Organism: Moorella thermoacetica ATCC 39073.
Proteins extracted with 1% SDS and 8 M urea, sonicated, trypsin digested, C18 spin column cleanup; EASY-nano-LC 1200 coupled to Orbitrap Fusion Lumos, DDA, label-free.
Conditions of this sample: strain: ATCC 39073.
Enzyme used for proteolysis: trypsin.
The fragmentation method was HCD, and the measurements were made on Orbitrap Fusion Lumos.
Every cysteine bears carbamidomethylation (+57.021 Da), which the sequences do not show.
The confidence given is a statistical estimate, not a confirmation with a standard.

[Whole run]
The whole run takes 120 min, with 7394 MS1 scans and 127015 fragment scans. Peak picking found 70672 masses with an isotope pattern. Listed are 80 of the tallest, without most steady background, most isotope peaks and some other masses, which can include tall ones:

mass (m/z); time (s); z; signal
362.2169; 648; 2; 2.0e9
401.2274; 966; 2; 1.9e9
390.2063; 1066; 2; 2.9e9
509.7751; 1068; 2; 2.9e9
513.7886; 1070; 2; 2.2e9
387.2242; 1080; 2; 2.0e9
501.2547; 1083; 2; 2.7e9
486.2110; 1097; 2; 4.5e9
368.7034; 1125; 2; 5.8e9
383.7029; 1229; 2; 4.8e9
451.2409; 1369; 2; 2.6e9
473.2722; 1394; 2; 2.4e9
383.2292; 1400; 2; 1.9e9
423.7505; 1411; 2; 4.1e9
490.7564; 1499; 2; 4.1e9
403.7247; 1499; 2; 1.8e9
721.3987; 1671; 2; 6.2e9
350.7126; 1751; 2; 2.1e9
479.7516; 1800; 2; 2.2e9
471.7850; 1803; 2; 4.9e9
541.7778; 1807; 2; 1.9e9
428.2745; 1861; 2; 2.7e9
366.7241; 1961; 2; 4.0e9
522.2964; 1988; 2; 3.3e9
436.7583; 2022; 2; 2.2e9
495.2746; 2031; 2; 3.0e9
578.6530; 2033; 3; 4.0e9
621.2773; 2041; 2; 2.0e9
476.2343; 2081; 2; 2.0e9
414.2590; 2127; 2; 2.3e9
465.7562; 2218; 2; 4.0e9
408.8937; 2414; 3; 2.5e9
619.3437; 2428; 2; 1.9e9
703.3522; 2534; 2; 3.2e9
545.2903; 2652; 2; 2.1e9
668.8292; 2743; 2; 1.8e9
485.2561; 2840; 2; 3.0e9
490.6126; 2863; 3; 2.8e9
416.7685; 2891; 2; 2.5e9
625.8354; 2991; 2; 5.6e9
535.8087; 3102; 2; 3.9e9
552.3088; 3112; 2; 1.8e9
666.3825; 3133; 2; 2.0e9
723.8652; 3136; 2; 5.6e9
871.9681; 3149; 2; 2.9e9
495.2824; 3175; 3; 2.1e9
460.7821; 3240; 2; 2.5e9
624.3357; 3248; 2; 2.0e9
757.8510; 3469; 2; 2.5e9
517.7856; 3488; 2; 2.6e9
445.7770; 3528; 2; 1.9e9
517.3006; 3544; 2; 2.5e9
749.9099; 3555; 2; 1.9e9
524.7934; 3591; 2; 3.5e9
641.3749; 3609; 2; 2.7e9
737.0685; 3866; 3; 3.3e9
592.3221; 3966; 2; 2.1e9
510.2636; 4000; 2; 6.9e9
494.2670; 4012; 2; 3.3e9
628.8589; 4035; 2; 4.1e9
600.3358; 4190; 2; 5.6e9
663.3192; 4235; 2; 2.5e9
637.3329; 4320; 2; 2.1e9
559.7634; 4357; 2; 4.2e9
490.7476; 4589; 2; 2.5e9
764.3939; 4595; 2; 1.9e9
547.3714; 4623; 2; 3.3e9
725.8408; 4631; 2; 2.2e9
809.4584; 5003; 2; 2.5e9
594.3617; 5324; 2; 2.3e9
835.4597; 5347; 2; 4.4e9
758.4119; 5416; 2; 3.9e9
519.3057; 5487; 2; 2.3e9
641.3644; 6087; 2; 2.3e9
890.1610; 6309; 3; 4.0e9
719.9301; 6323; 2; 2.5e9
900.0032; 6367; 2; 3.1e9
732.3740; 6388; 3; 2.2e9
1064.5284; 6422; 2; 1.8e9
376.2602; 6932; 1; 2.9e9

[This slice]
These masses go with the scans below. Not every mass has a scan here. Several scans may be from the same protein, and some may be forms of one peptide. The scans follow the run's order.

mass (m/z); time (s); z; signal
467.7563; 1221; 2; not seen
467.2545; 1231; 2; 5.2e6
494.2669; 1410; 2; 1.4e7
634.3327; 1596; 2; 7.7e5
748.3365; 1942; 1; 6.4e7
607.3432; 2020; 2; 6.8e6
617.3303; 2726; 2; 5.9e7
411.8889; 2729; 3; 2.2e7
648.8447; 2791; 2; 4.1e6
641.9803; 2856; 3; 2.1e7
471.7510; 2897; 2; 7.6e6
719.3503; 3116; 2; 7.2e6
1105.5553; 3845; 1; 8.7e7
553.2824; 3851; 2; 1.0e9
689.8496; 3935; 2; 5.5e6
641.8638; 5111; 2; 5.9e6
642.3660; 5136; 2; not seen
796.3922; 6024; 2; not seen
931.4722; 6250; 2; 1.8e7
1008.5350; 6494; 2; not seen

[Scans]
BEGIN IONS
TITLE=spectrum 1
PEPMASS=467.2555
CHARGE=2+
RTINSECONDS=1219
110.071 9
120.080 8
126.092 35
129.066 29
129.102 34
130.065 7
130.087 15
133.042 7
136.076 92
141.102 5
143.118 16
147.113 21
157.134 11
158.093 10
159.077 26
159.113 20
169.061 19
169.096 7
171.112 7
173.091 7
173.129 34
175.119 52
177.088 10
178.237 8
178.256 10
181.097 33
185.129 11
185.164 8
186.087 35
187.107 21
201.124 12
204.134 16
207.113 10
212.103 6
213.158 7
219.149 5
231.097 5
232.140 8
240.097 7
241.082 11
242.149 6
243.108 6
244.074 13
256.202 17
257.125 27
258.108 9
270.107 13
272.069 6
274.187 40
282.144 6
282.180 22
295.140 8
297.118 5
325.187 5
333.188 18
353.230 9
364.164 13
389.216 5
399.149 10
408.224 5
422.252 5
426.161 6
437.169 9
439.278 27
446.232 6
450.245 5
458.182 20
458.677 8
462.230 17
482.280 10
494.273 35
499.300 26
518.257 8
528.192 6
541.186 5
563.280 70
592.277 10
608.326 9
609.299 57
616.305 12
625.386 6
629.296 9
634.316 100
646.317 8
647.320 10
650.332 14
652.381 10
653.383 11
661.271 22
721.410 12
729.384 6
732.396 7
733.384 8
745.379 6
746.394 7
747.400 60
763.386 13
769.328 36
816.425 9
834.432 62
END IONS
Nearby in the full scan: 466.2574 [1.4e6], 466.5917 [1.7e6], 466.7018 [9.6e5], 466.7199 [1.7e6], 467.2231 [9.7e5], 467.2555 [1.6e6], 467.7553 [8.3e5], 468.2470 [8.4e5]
Fragment annotation: 158.093 y1-NH3; 159.113 a2; 169.096 b2-H2O; 175.119 y1; 187.107 b2; 282.144 y5^2; 282.180 b3-H2O; 333.188 y3; 462.230 y4; 563.280 y5; 616.305 y6-H2O; 634.316 y6; 729.384 y7-H2O; 747.400 y7; 816.425 y8-H2O; 834.432 y8
Top hit: VSLATEASR
Estimated confidence: 0.99
Alternatives: none close
From: All-trans-octaprenyl-diphosphate synthase (Moth_1281, Q2RIZ4)

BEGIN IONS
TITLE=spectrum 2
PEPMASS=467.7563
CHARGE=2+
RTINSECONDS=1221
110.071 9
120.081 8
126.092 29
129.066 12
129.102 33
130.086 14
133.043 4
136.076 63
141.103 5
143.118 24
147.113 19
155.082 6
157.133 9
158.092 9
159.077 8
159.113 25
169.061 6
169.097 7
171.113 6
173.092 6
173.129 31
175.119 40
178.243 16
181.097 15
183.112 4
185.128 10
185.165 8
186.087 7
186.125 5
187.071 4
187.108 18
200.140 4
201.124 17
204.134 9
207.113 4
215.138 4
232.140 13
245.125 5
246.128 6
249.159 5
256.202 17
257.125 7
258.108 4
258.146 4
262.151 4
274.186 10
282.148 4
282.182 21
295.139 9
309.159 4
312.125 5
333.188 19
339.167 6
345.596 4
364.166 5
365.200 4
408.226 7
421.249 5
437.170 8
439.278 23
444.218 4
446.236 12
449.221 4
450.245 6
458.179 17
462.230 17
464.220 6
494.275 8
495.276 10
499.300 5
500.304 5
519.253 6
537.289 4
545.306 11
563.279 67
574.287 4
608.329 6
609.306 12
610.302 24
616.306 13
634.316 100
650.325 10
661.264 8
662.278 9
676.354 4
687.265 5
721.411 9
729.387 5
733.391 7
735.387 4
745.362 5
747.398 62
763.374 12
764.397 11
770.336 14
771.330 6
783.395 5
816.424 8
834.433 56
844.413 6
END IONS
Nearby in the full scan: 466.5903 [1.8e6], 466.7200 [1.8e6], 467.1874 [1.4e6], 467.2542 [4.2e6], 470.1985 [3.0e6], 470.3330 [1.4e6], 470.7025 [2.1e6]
Fragment annotation: 158.092 y1-NH3; 159.113 a2; 169.097 b2-H2O; 175.119 y1; 187.108 b2; 245.125 y2-NH3; 262.151 y2; 282.182 b3-H2O; 333.188 y3; 365.200 y7-H2O^2; 444.218 y4-H2O; 462.230 y4; 563.279 y5; 616.306 y6-H2O; 634.316 y6; 729.387 y7-H2O; 747.398 y7; 816.424 y8-H2O; 834.433 y8
Top hit: VSLATEASR via the M+1 peak
Estimated confidence: 0.99
Alternatives: none close
From: All-trans-octaprenyl-diphosphate synthase (Moth_1281, Q2RIZ4)

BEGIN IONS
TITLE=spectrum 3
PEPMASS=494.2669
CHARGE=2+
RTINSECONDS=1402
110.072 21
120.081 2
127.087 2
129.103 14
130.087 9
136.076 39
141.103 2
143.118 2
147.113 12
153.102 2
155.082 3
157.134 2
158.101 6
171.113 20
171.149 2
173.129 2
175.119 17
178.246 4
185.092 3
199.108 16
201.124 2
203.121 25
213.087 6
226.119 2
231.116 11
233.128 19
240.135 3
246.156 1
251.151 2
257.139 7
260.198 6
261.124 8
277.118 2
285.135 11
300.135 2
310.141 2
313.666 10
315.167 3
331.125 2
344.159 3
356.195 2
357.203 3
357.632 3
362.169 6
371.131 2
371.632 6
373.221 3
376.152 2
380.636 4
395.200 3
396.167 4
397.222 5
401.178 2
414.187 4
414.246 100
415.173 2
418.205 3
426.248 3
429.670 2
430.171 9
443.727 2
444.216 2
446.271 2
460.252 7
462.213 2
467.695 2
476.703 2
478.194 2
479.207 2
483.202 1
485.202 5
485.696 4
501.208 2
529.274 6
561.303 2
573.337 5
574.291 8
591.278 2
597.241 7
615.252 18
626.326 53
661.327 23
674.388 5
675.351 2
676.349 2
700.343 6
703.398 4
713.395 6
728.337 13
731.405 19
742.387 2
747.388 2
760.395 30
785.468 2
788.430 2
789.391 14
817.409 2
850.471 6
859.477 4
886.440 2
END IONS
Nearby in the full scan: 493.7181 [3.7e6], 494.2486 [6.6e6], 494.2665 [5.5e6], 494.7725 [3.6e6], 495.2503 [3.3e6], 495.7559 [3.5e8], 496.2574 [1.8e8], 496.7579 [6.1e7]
Fragment annotation: 110.072 immonium H; 120.081 immonium F; 129.103 y1-H2O; 130.087 y1-NH3; 147.113 y1; 257.139 a2; 260.198 y2; 285.135 b2; 396.167 b3-H2O; 483.202 b4-H2O; 501.208 b4; 597.241 b5-H2O; 615.252 b5; 700.343 a6; 703.398 y6; 728.337 b6; 850.471 y7
Top hit: HFESNILK
Estimated confidence: 0.99
Alternatives: none close
From: Hydrogenase expression/formation protein HypE (Moth_2176, Q2RGH4)
Likely also present: TPYPDPAAR, charge 2, m/z 494.25; its peaks: 175.119 y1; 199.108 b2; 246.156 y2; 362.169 b3; 414.246 y4; 529.274 y5; 626.326 y6; 789.391 y7; 886.440 y8

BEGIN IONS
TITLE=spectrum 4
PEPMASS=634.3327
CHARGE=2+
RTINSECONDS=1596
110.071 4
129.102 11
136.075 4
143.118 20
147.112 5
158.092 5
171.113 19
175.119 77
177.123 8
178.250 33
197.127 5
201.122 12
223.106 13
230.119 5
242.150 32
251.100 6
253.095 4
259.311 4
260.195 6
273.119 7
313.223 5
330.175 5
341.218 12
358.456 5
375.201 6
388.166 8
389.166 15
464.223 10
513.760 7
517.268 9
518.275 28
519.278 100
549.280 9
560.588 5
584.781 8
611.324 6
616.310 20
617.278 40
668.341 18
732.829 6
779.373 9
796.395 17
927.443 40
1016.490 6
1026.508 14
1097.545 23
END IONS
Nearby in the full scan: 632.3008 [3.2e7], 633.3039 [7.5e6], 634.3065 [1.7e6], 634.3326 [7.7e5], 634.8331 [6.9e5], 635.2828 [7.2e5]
Fragment annotation: 110.071 immonium H; 143.118 a2; 158.092 y1-NH3; 171.113 b2; 175.119 y1; 242.150 b3; 313.223 a4; 341.218 b4; 464.223 y8^2; 513.760 y9^2; 549.280 y10^2; 611.324 y5; 668.341 y6; 779.373 y7-NH3; 796.395 y7; 927.443 y8; 1026.508 y9; 1097.545 y10
Top hit: AVAVMQGHELGR
Estimated confidence: 0.99
Alternatives: none close
From: Hydrogenase expression/formation protein HypE (Moth_2176, Q2RGH4)

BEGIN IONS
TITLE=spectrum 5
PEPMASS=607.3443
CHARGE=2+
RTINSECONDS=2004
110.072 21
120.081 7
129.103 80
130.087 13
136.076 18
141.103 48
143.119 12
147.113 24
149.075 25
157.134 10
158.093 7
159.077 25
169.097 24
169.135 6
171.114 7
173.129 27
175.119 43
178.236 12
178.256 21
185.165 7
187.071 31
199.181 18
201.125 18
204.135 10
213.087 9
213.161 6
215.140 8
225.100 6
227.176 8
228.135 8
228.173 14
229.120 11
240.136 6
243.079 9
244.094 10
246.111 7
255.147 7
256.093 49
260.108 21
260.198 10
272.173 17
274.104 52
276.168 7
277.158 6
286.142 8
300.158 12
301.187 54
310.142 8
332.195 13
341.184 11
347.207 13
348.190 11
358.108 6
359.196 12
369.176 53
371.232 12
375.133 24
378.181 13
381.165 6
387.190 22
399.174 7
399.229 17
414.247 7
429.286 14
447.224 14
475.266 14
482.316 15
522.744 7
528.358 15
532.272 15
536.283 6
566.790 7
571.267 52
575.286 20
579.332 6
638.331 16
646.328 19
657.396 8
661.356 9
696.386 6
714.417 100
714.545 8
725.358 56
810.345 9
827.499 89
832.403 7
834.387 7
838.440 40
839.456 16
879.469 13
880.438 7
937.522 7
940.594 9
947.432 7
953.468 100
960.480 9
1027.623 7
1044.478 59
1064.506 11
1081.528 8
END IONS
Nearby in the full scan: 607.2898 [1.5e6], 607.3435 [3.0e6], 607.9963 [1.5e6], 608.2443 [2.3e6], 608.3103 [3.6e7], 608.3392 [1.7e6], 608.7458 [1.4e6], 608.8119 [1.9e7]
Fragment annotation: 129.103 y1-H2O; 130.087 y1-NH3; 147.113 y1; 159.077 a2; 187.071 b2; 204.135 y2; 246.111 a3; 256.093 b3-H2O; 274.104 b3; 286.142 GEV internal; 300.158 IGE internal; 301.187 y3; 359.196 a4; 369.176 b4-H2O; 371.232 SIIG internal; 387.190 b4; 399.229 IGEV internal; 414.247 y8^2; 429.286 y4; 528.358 y5; 657.396 y6; 714.417 y7; 827.499 y8; 940.594 y9; 1027.623 y10
Top hit: DASIIGEVKPGK
Estimated confidence: 0.99
Alternatives: none close
From: Hydrogenase expression/formation protein HypE (Moth_2176, Q2RGH4)
Likely also present: MQDLSYQATR, charge 2, m/z 606.79; its peaks: 175.119 y1; 260.108 b2; 276.168 y2; 347.207 y3; 375.133 b3; 475.266 y4; 638.331 y5; 725.358 y6; 838.440 y7; 953.468 y8; 1081.528 y9

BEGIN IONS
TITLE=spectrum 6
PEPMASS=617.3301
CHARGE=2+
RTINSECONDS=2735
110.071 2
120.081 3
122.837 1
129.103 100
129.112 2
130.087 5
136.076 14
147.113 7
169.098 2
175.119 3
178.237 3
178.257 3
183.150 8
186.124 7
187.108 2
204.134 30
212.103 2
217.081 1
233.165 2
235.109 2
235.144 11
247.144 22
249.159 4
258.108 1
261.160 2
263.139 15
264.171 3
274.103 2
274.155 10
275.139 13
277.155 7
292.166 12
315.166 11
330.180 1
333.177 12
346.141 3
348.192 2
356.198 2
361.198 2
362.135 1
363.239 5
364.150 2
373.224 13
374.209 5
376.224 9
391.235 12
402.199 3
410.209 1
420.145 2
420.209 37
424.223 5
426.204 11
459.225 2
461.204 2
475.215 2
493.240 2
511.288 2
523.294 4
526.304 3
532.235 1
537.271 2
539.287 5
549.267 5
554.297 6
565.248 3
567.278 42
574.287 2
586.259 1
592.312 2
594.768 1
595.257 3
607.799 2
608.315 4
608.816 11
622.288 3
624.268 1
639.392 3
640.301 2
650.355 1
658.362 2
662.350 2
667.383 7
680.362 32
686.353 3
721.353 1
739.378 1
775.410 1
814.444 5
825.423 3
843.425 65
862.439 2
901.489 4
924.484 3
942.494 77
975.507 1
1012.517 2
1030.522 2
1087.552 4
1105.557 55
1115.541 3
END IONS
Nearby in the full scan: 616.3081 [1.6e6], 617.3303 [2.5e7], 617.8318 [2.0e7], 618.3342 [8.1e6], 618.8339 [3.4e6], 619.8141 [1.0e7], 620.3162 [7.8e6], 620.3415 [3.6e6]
Fragment annotation: 120.081 immonium F; 129.103 y1-H2O; 130.087 y1-NH3; 136.076 immonium Y; 147.113 y1; 186.124 y2-H2O; 187.108 y2-NH3; 204.134 y2; 217.081 SE internal; 233.165 LF-CO internal; 235.109 FS internal; 235.144 YV-CO internal; 249.159 YL-CO internal; 261.160 LF internal; 263.139 YV internal; 264.171 a2; 274.103 SEG internal; 274.155 b2-H2O; 275.139 b2-NH3; 277.155 YL internal; 292.166 b2; 315.166 y3-H2O; 330.180 LFS-H2O internal; 333.177 y3; 346.141 FSE-H2O internal; 348.192 LFS internal; 363.239 a3; 364.150 FSE internal; 373.224 b3-H2O; 374.209 b3-NH3; 376.224 VYL internal; 391.235 b3; 402.199 y4-H2O; 420.209 y4; 424.223 YLF internal; 426.204 YVY internal; 523.294 VYLF internal; 526.304 a4; 537.271 b4-NH3; 539.287 YVYL internal; 549.267 y5-H2O; 554.297 b4; 567.278 y5; 608.816 p-NH3^2; 639.392 a5; 650.355 b5-NH3; 662.350 y6-H2O; 667.383 b5; 680.362 y6; 814.444 b6; 843.425 y7; 901.489 b7; 924.484 y8-H2O; 942.494 y8; 1012.517 b8-H2O; 1030.522 b8; 1087.552 b9; 1105.557 y9
Top hit: KYVYLFSEGK
Estimated confidence: 0.99
Alternatives: none close
From: Pyruvate, phosphate dikinase (Moth_0607, Q2RKV2)

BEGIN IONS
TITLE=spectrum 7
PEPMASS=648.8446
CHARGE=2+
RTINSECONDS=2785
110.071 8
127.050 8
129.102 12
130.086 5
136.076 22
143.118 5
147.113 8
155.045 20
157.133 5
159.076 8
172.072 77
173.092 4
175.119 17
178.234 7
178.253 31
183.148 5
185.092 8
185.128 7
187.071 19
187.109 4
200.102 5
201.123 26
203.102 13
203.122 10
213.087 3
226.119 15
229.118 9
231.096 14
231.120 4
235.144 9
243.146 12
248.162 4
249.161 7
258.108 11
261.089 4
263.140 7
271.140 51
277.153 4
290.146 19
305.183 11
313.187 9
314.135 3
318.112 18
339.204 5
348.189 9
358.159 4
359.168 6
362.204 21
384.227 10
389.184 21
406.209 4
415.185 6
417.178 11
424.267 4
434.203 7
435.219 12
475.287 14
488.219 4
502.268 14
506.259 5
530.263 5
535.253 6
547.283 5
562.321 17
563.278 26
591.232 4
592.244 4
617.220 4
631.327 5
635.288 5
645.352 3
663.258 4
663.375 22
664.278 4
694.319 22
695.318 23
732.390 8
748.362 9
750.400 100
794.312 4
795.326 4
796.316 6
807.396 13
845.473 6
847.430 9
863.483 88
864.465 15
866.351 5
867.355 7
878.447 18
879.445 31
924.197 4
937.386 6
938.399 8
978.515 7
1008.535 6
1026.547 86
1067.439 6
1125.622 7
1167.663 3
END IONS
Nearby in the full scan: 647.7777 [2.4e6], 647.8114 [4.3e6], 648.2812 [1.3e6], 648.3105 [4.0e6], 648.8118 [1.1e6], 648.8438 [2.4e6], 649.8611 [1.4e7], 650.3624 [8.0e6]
Fragment annotation: 129.102 y1-H2O; 130.086 y1-NH3; 136.076 immonium Y; 147.113 y1; 155.045 b2-NH3; 159.076 GT internal; 172.072 b2; 201.123 LS internal; 235.144 VY-CO internal; 243.146 a3; 248.162 y2; 249.161 YL-CO internal; 263.140 VY internal; 271.140 b3; 277.153 YL internal; 305.183 y3; 362.204 y4; 406.209 a4; 417.178 b4-NH3; 434.203 b4; 475.287 y5; 530.263 b5-NH3; 547.283 b5; 562.321 y6; 645.352 y7-H2O; 732.390 y8-H2O; 750.400 y8; 845.473 y9-H2O; 863.483 y9; 1008.535 y10-H2O; 1026.547 y10; 1125.622 y11
Top hit: GNVYLSTSLGGTK
Estimated confidence: 0.99
Alternatives: none close
From: Hydrogenase expression/formation protein HypE (Moth_2176, Q2RGH4)
Likely also present: GEMVAIMGASGSGK, charge 2, m/z 647.81; its peaks: 187.071 b2; 318.112 b3; 348.189 y4; 435.219 y5; 488.219 b5; 506.259 y6; 563.278 y7; 694.319 y8

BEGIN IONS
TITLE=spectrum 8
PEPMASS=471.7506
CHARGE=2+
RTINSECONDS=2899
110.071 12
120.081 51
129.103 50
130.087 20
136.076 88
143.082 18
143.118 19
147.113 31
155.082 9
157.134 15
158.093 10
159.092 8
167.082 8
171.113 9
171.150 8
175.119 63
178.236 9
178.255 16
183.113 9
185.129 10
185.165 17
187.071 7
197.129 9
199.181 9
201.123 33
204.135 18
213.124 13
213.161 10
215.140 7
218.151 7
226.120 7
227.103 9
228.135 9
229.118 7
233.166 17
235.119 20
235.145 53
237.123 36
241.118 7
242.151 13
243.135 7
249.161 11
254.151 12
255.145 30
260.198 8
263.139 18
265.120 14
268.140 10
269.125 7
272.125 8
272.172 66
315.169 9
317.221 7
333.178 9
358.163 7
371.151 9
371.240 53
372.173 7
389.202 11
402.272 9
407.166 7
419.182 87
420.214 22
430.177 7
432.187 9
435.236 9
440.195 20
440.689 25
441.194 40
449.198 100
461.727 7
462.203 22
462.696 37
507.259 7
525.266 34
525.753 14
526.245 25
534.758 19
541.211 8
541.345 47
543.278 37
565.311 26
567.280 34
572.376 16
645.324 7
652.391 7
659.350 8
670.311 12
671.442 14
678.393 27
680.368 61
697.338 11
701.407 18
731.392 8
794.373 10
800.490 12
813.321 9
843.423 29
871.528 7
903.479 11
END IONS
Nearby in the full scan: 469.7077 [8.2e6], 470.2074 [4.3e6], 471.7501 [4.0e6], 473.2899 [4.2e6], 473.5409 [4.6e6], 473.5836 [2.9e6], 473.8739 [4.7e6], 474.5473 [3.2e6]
Compared with scan 6, the neutral mass is about 291.16 Da lighter. The peaks in common include scan 6's y1, y2, y3, y4, y5, y6 and y7. Shifted by that mass: scan 6's b4 to 263.139 (b2 here).
Fragment annotation: 120.081 immonium F; 129.103 y1-H2O; 130.087 y1-NH3; 136.076 immonium Y; 147.113 y1; 204.135 y2; 235.145 a2; 263.139 b2; 315.169 y3-H2O; 333.178 y3; 420.214 y4; 567.280 y5; 680.368 y6; 843.423 y7
Top hit: VYLFSEGK
Estimated confidence: 0.99
Alternatives: none close
From: Pyruvate, phosphate dikinase (Moth_0607, Q2RKV2)

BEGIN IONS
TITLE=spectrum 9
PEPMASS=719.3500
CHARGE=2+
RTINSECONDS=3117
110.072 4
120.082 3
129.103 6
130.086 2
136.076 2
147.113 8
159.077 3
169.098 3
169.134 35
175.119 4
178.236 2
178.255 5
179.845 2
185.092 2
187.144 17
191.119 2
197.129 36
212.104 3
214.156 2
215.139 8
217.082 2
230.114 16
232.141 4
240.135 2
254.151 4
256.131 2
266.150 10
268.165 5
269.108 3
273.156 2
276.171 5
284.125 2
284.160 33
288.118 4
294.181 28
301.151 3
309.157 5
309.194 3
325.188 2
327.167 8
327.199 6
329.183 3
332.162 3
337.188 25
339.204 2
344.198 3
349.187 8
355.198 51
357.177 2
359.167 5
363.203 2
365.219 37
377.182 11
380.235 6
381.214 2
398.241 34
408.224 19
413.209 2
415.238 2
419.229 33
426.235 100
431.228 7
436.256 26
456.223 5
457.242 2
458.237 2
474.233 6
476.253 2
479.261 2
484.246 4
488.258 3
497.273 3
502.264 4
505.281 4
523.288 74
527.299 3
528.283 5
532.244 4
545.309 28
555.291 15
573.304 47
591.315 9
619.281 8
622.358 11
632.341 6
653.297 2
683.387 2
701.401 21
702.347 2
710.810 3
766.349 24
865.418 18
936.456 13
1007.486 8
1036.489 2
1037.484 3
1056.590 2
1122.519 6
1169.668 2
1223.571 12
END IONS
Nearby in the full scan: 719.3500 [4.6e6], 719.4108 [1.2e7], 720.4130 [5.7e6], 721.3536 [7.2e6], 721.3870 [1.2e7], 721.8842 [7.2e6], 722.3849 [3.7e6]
Fragment annotation: 120.082 immonium F; 175.119 y1; 187.144 a2; 197.129 b2-H2O; 215.139 b2; 232.141 y2; 484.246 b5-H2O; 532.244 y5; 619.281 y6; 766.349 y7; 865.418 y8; 936.456 y9; 1007.486 y10; 1122.519 y11; 1223.571 y12
Top hit: TLTDAAVFSGNEGR
Estimated confidence: 0.99
Alternatives: none close
From: Hydrogenase expression/formation protein HypE (Moth_2176, Q2RGH4)

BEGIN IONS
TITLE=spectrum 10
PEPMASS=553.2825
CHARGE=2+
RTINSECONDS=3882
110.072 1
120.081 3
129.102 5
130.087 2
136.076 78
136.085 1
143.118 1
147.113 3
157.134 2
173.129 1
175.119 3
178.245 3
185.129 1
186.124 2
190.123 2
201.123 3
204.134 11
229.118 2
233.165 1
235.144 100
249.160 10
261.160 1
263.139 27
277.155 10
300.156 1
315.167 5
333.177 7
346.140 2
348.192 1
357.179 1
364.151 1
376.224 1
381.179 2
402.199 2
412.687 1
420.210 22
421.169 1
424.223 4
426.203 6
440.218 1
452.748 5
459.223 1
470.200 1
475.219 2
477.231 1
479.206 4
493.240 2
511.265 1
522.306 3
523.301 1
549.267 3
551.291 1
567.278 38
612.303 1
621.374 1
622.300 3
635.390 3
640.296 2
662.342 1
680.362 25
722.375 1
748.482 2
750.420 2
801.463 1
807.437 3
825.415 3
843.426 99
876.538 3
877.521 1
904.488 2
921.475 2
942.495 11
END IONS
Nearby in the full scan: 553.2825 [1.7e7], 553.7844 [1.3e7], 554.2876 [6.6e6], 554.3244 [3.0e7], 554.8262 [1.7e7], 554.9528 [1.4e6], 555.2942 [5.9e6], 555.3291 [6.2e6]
Relative to scan 6, this peptide measures about 128.10 Da lighter. Recurring here: that scan's y1, y2, y3, y4, y5, y6, y7 and y8. Shifted by that mass: scan 6's b3 to 263.139 (b2 here), b4 to 426.203 (b3 here).
Fragment annotation: 120.081 immonium F; 129.102 y1-H2O; 130.087 y1-NH3; 136.076 immonium Y; 147.113 y1; 186.124 y2-H2O; 204.134 y2; 233.165 LF-CO internal; 235.144 a2; 249.160 YL-CO internal; 261.160 LF internal; 263.139 b2; 277.155 YL internal; 315.167 y3-H2O; 333.177 y3; 346.140 FSE-H2O internal; 348.192 LFS internal; 364.151 FSE internal; 376.224 VYL internal; 402.199 y4-H2O; 420.210 y4; 421.169 FSEG internal; 424.223 YLF internal; 426.203 b3; 549.267 y5-H2O; 567.278 y5; 680.362 y6; 825.415 y7-H2O; 843.426 y7; 942.495 y8
Top hit: YVYLFSEGK
Estimated confidence: 0.99
Alternatives: none close
From: Pyruvate, phosphate dikinase (Moth_0607, Q2RKV2)

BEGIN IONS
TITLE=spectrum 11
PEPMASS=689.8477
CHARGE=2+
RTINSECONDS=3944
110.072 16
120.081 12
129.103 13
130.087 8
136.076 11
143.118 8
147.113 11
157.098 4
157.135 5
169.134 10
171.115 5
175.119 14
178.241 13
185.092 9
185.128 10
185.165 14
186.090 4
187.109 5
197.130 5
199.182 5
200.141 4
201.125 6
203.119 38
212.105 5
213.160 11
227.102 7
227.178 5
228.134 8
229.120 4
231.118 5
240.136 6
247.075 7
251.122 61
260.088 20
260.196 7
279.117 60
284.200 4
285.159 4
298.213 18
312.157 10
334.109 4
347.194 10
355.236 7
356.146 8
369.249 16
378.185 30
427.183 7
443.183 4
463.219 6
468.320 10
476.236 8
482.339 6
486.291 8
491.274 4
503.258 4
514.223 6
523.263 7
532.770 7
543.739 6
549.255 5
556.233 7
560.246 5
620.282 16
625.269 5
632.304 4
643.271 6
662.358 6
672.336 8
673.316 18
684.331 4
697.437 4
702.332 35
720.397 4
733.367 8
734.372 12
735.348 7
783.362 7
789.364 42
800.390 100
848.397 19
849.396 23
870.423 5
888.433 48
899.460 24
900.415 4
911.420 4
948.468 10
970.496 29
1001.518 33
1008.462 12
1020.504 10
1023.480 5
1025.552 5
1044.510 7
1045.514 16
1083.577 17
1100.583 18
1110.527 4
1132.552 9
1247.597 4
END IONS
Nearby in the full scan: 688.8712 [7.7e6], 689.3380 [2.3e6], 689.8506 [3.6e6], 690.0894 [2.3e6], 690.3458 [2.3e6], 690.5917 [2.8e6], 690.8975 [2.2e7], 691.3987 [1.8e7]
Fragment annotation: 120.081 immonium F; 129.103 y1-H2O; 130.087 y1-NH3; 147.113 y1; 251.122 a2; 279.117 b2; 347.194 y3; 356.146 PEE internal; 378.185 b3; 427.183 PEEA internal; 476.236 y4; 491.274 b4; 702.332 y6; 789.364 y7; 870.423 y8-H2O; 888.433 y8; 1001.518 y9; 1100.583 y10
Top hit: FMVIVSPEEAEK
Estimated confidence: 0.99
Alternatives: none close
From: Hydrogenase expression/formation protein HypE (Moth_2176, Q2RGH4)

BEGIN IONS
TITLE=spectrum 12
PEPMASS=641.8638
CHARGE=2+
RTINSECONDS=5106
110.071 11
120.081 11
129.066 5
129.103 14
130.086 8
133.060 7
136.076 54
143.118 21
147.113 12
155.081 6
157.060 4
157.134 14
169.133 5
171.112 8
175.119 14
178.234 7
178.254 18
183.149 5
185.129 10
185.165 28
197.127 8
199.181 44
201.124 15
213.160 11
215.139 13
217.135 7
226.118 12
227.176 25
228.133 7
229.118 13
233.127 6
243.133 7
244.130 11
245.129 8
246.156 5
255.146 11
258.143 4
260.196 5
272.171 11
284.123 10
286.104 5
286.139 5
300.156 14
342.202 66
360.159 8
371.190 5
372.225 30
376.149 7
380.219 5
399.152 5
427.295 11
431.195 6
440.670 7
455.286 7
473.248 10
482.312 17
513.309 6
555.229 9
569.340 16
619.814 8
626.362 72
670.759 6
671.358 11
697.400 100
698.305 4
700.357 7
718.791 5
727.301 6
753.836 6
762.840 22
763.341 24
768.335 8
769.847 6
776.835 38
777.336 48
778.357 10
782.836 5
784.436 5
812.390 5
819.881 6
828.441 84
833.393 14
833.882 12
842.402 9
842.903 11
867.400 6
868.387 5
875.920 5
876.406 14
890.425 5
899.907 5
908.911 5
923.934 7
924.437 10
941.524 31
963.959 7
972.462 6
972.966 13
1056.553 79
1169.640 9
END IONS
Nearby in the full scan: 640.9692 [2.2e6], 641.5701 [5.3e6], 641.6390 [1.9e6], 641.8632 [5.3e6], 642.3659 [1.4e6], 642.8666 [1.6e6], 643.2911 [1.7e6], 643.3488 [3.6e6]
Fragment annotation: 175.119 y1; 199.181 a2; 227.176 b2; 255.146 y2-NH3; 272.171 y2; 342.202 b3; 360.159 DLM internal; 427.295 a4; 431.195 DLMA internal; 455.286 b4; 482.312 y4; 569.340 y5; 626.362 y6; 697.400 y7; 828.441 y8; 941.524 y9; 1056.553 y10; 1169.640 y11
Top hit: LLDLMAGSPLPR
Estimated confidence: 0.99
Alternatives: none close
From: Hydrogenase expression/formation protein HypE (Moth_2176, Q2RGH4)

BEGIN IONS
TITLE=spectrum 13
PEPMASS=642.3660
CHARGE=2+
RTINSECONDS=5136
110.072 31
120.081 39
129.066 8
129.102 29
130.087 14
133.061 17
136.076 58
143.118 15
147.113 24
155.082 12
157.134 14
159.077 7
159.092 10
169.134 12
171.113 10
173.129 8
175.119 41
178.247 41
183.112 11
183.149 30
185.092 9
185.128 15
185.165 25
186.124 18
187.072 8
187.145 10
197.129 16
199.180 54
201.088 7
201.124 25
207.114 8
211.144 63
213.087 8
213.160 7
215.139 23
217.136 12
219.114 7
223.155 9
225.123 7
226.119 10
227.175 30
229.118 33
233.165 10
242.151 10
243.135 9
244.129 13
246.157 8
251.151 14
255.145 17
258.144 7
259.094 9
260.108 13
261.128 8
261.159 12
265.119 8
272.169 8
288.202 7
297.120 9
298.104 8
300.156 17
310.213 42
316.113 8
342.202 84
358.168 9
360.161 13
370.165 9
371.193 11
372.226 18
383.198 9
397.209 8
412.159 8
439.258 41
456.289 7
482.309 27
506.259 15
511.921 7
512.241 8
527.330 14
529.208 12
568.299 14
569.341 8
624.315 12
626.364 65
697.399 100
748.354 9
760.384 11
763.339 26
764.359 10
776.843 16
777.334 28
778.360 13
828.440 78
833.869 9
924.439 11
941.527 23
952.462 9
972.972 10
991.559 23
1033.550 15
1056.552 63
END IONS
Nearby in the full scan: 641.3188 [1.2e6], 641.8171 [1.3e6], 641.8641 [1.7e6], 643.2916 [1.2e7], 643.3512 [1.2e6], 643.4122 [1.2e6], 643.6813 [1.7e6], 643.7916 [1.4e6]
Fragment annotation: 175.119 y1; 199.180 a2; 227.175 b2; 255.145 y2-NH3; 260.108 MAG internal; 272.169 y2; 342.202 b3; 360.161 DLM internal; 482.309 y4; 569.341 y5; 626.364 y6; 697.399 y7; 828.440 y8; 941.527 y9; 1056.552 y10
Top hit: LLDLMAGSPLPR via the M+1 peak
Estimated confidence: 0.99
Alternatives: none close
From: Hydrogenase expression/formation protein HypE (Moth_2176, Q2RGH4)

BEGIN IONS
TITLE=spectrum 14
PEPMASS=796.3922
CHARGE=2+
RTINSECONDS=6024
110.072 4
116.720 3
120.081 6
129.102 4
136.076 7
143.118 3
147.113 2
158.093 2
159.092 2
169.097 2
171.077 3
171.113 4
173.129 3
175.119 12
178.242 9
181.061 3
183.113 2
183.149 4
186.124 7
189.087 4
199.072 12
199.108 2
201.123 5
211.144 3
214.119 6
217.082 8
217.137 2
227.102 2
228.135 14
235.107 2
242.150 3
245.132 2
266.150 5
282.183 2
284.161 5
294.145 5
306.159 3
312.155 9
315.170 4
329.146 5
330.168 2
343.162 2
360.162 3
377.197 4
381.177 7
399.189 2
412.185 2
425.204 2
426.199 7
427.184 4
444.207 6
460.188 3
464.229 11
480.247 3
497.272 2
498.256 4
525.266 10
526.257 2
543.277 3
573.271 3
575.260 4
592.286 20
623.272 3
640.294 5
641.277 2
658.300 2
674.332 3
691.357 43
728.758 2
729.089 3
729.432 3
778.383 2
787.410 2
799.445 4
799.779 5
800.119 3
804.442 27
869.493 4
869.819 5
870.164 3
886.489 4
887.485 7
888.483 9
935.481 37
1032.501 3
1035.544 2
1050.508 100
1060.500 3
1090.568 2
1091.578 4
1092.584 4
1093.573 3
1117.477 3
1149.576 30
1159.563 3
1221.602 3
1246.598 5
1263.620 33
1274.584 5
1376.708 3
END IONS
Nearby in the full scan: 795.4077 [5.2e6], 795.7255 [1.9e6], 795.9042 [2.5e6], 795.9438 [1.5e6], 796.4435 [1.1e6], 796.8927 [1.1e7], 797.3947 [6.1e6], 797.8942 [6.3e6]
Fragment annotation: none
Top hit: none found
A peptide near this m/z would explain some peaks: ESINVDMIVQSAMR, charge 2, m/z 796.89; its peaks: 175.119 y1; 217.082 b2; 306.159 y2; 330.168 b3; 377.197 y3; 444.207 b4; 464.229 y4; 543.277 b5; 592.286 y5; 658.300 b6; 691.357 y6; 804.442 y7; 935.481 y8; 1050.508 y9; 1149.576 y10; 1263.620 y11; 1376.708 y12

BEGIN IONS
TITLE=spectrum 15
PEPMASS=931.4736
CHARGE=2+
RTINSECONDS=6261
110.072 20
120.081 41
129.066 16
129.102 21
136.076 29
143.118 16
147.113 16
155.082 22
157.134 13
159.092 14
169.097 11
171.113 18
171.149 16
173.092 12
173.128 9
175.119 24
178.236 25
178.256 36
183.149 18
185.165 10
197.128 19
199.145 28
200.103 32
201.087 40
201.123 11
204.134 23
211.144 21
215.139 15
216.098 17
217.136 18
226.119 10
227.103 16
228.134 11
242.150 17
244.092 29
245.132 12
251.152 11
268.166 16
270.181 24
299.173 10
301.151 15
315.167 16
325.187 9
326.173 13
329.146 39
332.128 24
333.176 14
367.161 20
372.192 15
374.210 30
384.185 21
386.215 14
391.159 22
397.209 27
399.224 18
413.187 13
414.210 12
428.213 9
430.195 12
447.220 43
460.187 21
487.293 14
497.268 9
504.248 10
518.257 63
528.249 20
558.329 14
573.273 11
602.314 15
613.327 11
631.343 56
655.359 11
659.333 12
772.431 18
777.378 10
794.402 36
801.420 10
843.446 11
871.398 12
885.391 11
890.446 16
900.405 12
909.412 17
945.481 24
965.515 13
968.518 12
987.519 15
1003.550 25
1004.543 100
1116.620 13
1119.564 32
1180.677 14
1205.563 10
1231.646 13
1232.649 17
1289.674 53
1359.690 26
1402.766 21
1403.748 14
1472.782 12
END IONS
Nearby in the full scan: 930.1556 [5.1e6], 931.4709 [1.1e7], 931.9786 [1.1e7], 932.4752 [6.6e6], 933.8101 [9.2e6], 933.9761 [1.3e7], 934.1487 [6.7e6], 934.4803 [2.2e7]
Fragment annotation: 129.066 b2; 129.102 y1-H2O; 136.076 immonium Y; 147.113 y1; 200.103 b3; 204.134 y2; 299.173 LAN internal; 301.151 a4; 315.167 y3-H2O; 326.173 LDP internal; 329.146 b4; 332.128 AEM internal; 333.176 y3; 374.210 PLY internal; 399.224 LGLD internal; 428.213 LANE internal; 430.195 y4-NH3; 447.220 y4; 460.187 b5; 487.293 PLYL internal; 518.257 y5; 558.329 PLYLA internal; 573.273 b6; 613.327 y6-H2O; 631.343 y6; 777.378 y7-NH3; 794.402 y7; 987.519 y9-NH3; 1004.543 y9; 1119.564 y10; 1232.649 y11; 1289.674 y12; 1402.766 y13
Top hit: GAAEMLGLDPLYLANEGK
Estimated confidence: 0.99
Alternatives: none close
From: Hydrogenase expression/formation protein HypE (Moth_2176, Q2RGH4)

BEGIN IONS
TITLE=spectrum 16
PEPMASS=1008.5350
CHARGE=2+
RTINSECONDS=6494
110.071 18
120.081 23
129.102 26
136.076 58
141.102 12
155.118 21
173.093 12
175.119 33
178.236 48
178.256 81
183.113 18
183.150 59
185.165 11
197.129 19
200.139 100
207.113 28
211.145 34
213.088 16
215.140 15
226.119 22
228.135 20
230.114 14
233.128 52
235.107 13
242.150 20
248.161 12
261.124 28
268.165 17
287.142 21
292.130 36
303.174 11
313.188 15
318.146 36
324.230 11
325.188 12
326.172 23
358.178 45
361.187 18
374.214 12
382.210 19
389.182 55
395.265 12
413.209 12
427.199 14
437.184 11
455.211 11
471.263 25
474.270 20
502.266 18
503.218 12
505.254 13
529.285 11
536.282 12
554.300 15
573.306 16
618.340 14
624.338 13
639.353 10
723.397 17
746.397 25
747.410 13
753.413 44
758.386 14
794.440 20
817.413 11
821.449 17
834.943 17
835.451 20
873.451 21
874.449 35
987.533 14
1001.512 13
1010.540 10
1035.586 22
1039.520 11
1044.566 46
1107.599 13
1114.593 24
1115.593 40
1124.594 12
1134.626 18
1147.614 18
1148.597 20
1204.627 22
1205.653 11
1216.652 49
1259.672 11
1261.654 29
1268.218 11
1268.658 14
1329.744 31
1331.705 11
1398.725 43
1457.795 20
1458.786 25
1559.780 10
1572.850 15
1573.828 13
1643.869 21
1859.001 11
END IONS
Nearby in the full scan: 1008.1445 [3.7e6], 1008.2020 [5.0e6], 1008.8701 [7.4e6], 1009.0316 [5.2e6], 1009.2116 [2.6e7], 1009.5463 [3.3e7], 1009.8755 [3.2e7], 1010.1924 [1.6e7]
Fragment annotation: 110.071 immonium H; 120.081 immonium F; 175.119 y1; 287.142 b2; 358.178 b3; 471.263 b4; 618.340 b5; 758.386 y6-H2O; 873.451 y7; 1001.512 y8; 1114.593 y9; 1261.654 y10; 1398.725 y11
Top hit: (ac)-MLALFHFLQPELEMVR
Estimated confidence: 0.75
Alternatives: none close
From: All-trans-octaprenyl-diphosphate synthase (Moth_1281, Q2RIZ4), if the peptide is right

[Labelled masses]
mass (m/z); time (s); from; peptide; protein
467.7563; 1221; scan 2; VSLATEASR via the M+1 peak; All-trans-octaprenyl-diphosphate synthase (Q2RIZ4)
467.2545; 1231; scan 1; VSLATEASR; All-trans-octaprenyl-diphosphate synthase (Q2RIZ4)
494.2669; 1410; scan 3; HFESNILK; Hydrogenase expression/formation protein HypE (Q2RGH4)
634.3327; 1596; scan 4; AVAVMQGHELGR; Hydrogenase expression/formation protein HypE (Q2RGH4)
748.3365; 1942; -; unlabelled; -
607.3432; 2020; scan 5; DASIIGEVKPGK; Hydrogenase expression/formation protein HypE (Q2RGH4)
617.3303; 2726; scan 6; KYVYLFSEGK; Pyruvate, phosphate dikinase (Q2RKV2)
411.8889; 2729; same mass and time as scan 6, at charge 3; KYVYLFSEGK; Pyruvate, phosphate dikinase (Q2RKV2)
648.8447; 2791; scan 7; GNVYLSTSLGGTK; Hydrogenase expression/formation protein HypE (Q2RGH4)
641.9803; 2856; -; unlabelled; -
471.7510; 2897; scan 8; VYLFSEGK; Pyruvate, phosphate dikinase (Q2RKV2)
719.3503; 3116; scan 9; TLTDAAVFSGNEGR; Hydrogenase expression/formation protein HypE (Q2RGH4)
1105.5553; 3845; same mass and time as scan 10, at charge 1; YVYLFSEGK; Pyruvate, phosphate dikinase (Q2RKV2)
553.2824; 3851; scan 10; YVYLFSEGK; Pyruvate, phosphate dikinase (Q2RKV2)
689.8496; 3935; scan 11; FMVIVSPEEAEK; Hydrogenase expression/formation protein HypE (Q2RGH4)
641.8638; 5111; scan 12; LLDLMAGSPLPR; Hydrogenase expression/formation protein HypE (Q2RGH4)
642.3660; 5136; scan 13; LLDLMAGSPLPR via the M+1 peak; Hydrogenase expression/formation protein HypE (Q2RGH4)
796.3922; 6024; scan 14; unlabelled; -
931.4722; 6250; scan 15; GAAEMLGLDPLYLANEGK; Hydrogenase expression/formation protein HypE (Q2RGH4)
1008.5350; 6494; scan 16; (ac)-MLALFHFLQPELEMVR (uncertain); All-trans-octaprenyl-diphosphate synthase (Q2RIZ4), if the peptide is right

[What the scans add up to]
- Scans 3, 4, 5, 7, 9, 11, 12, 13 and 15: 8 peptides of Hydrogenase expression/formation protein HypE (Moth_2176, Q2RGH4). These scans cover residues 31-52 and 258-336 of its 338 residues.
- Scans 6, 8 and 10: 3 peptides of Pyruvate, phosphate dikinase (Moth_0607, Q2RKV2). These scans cover residues 5-14 of its 884 residues.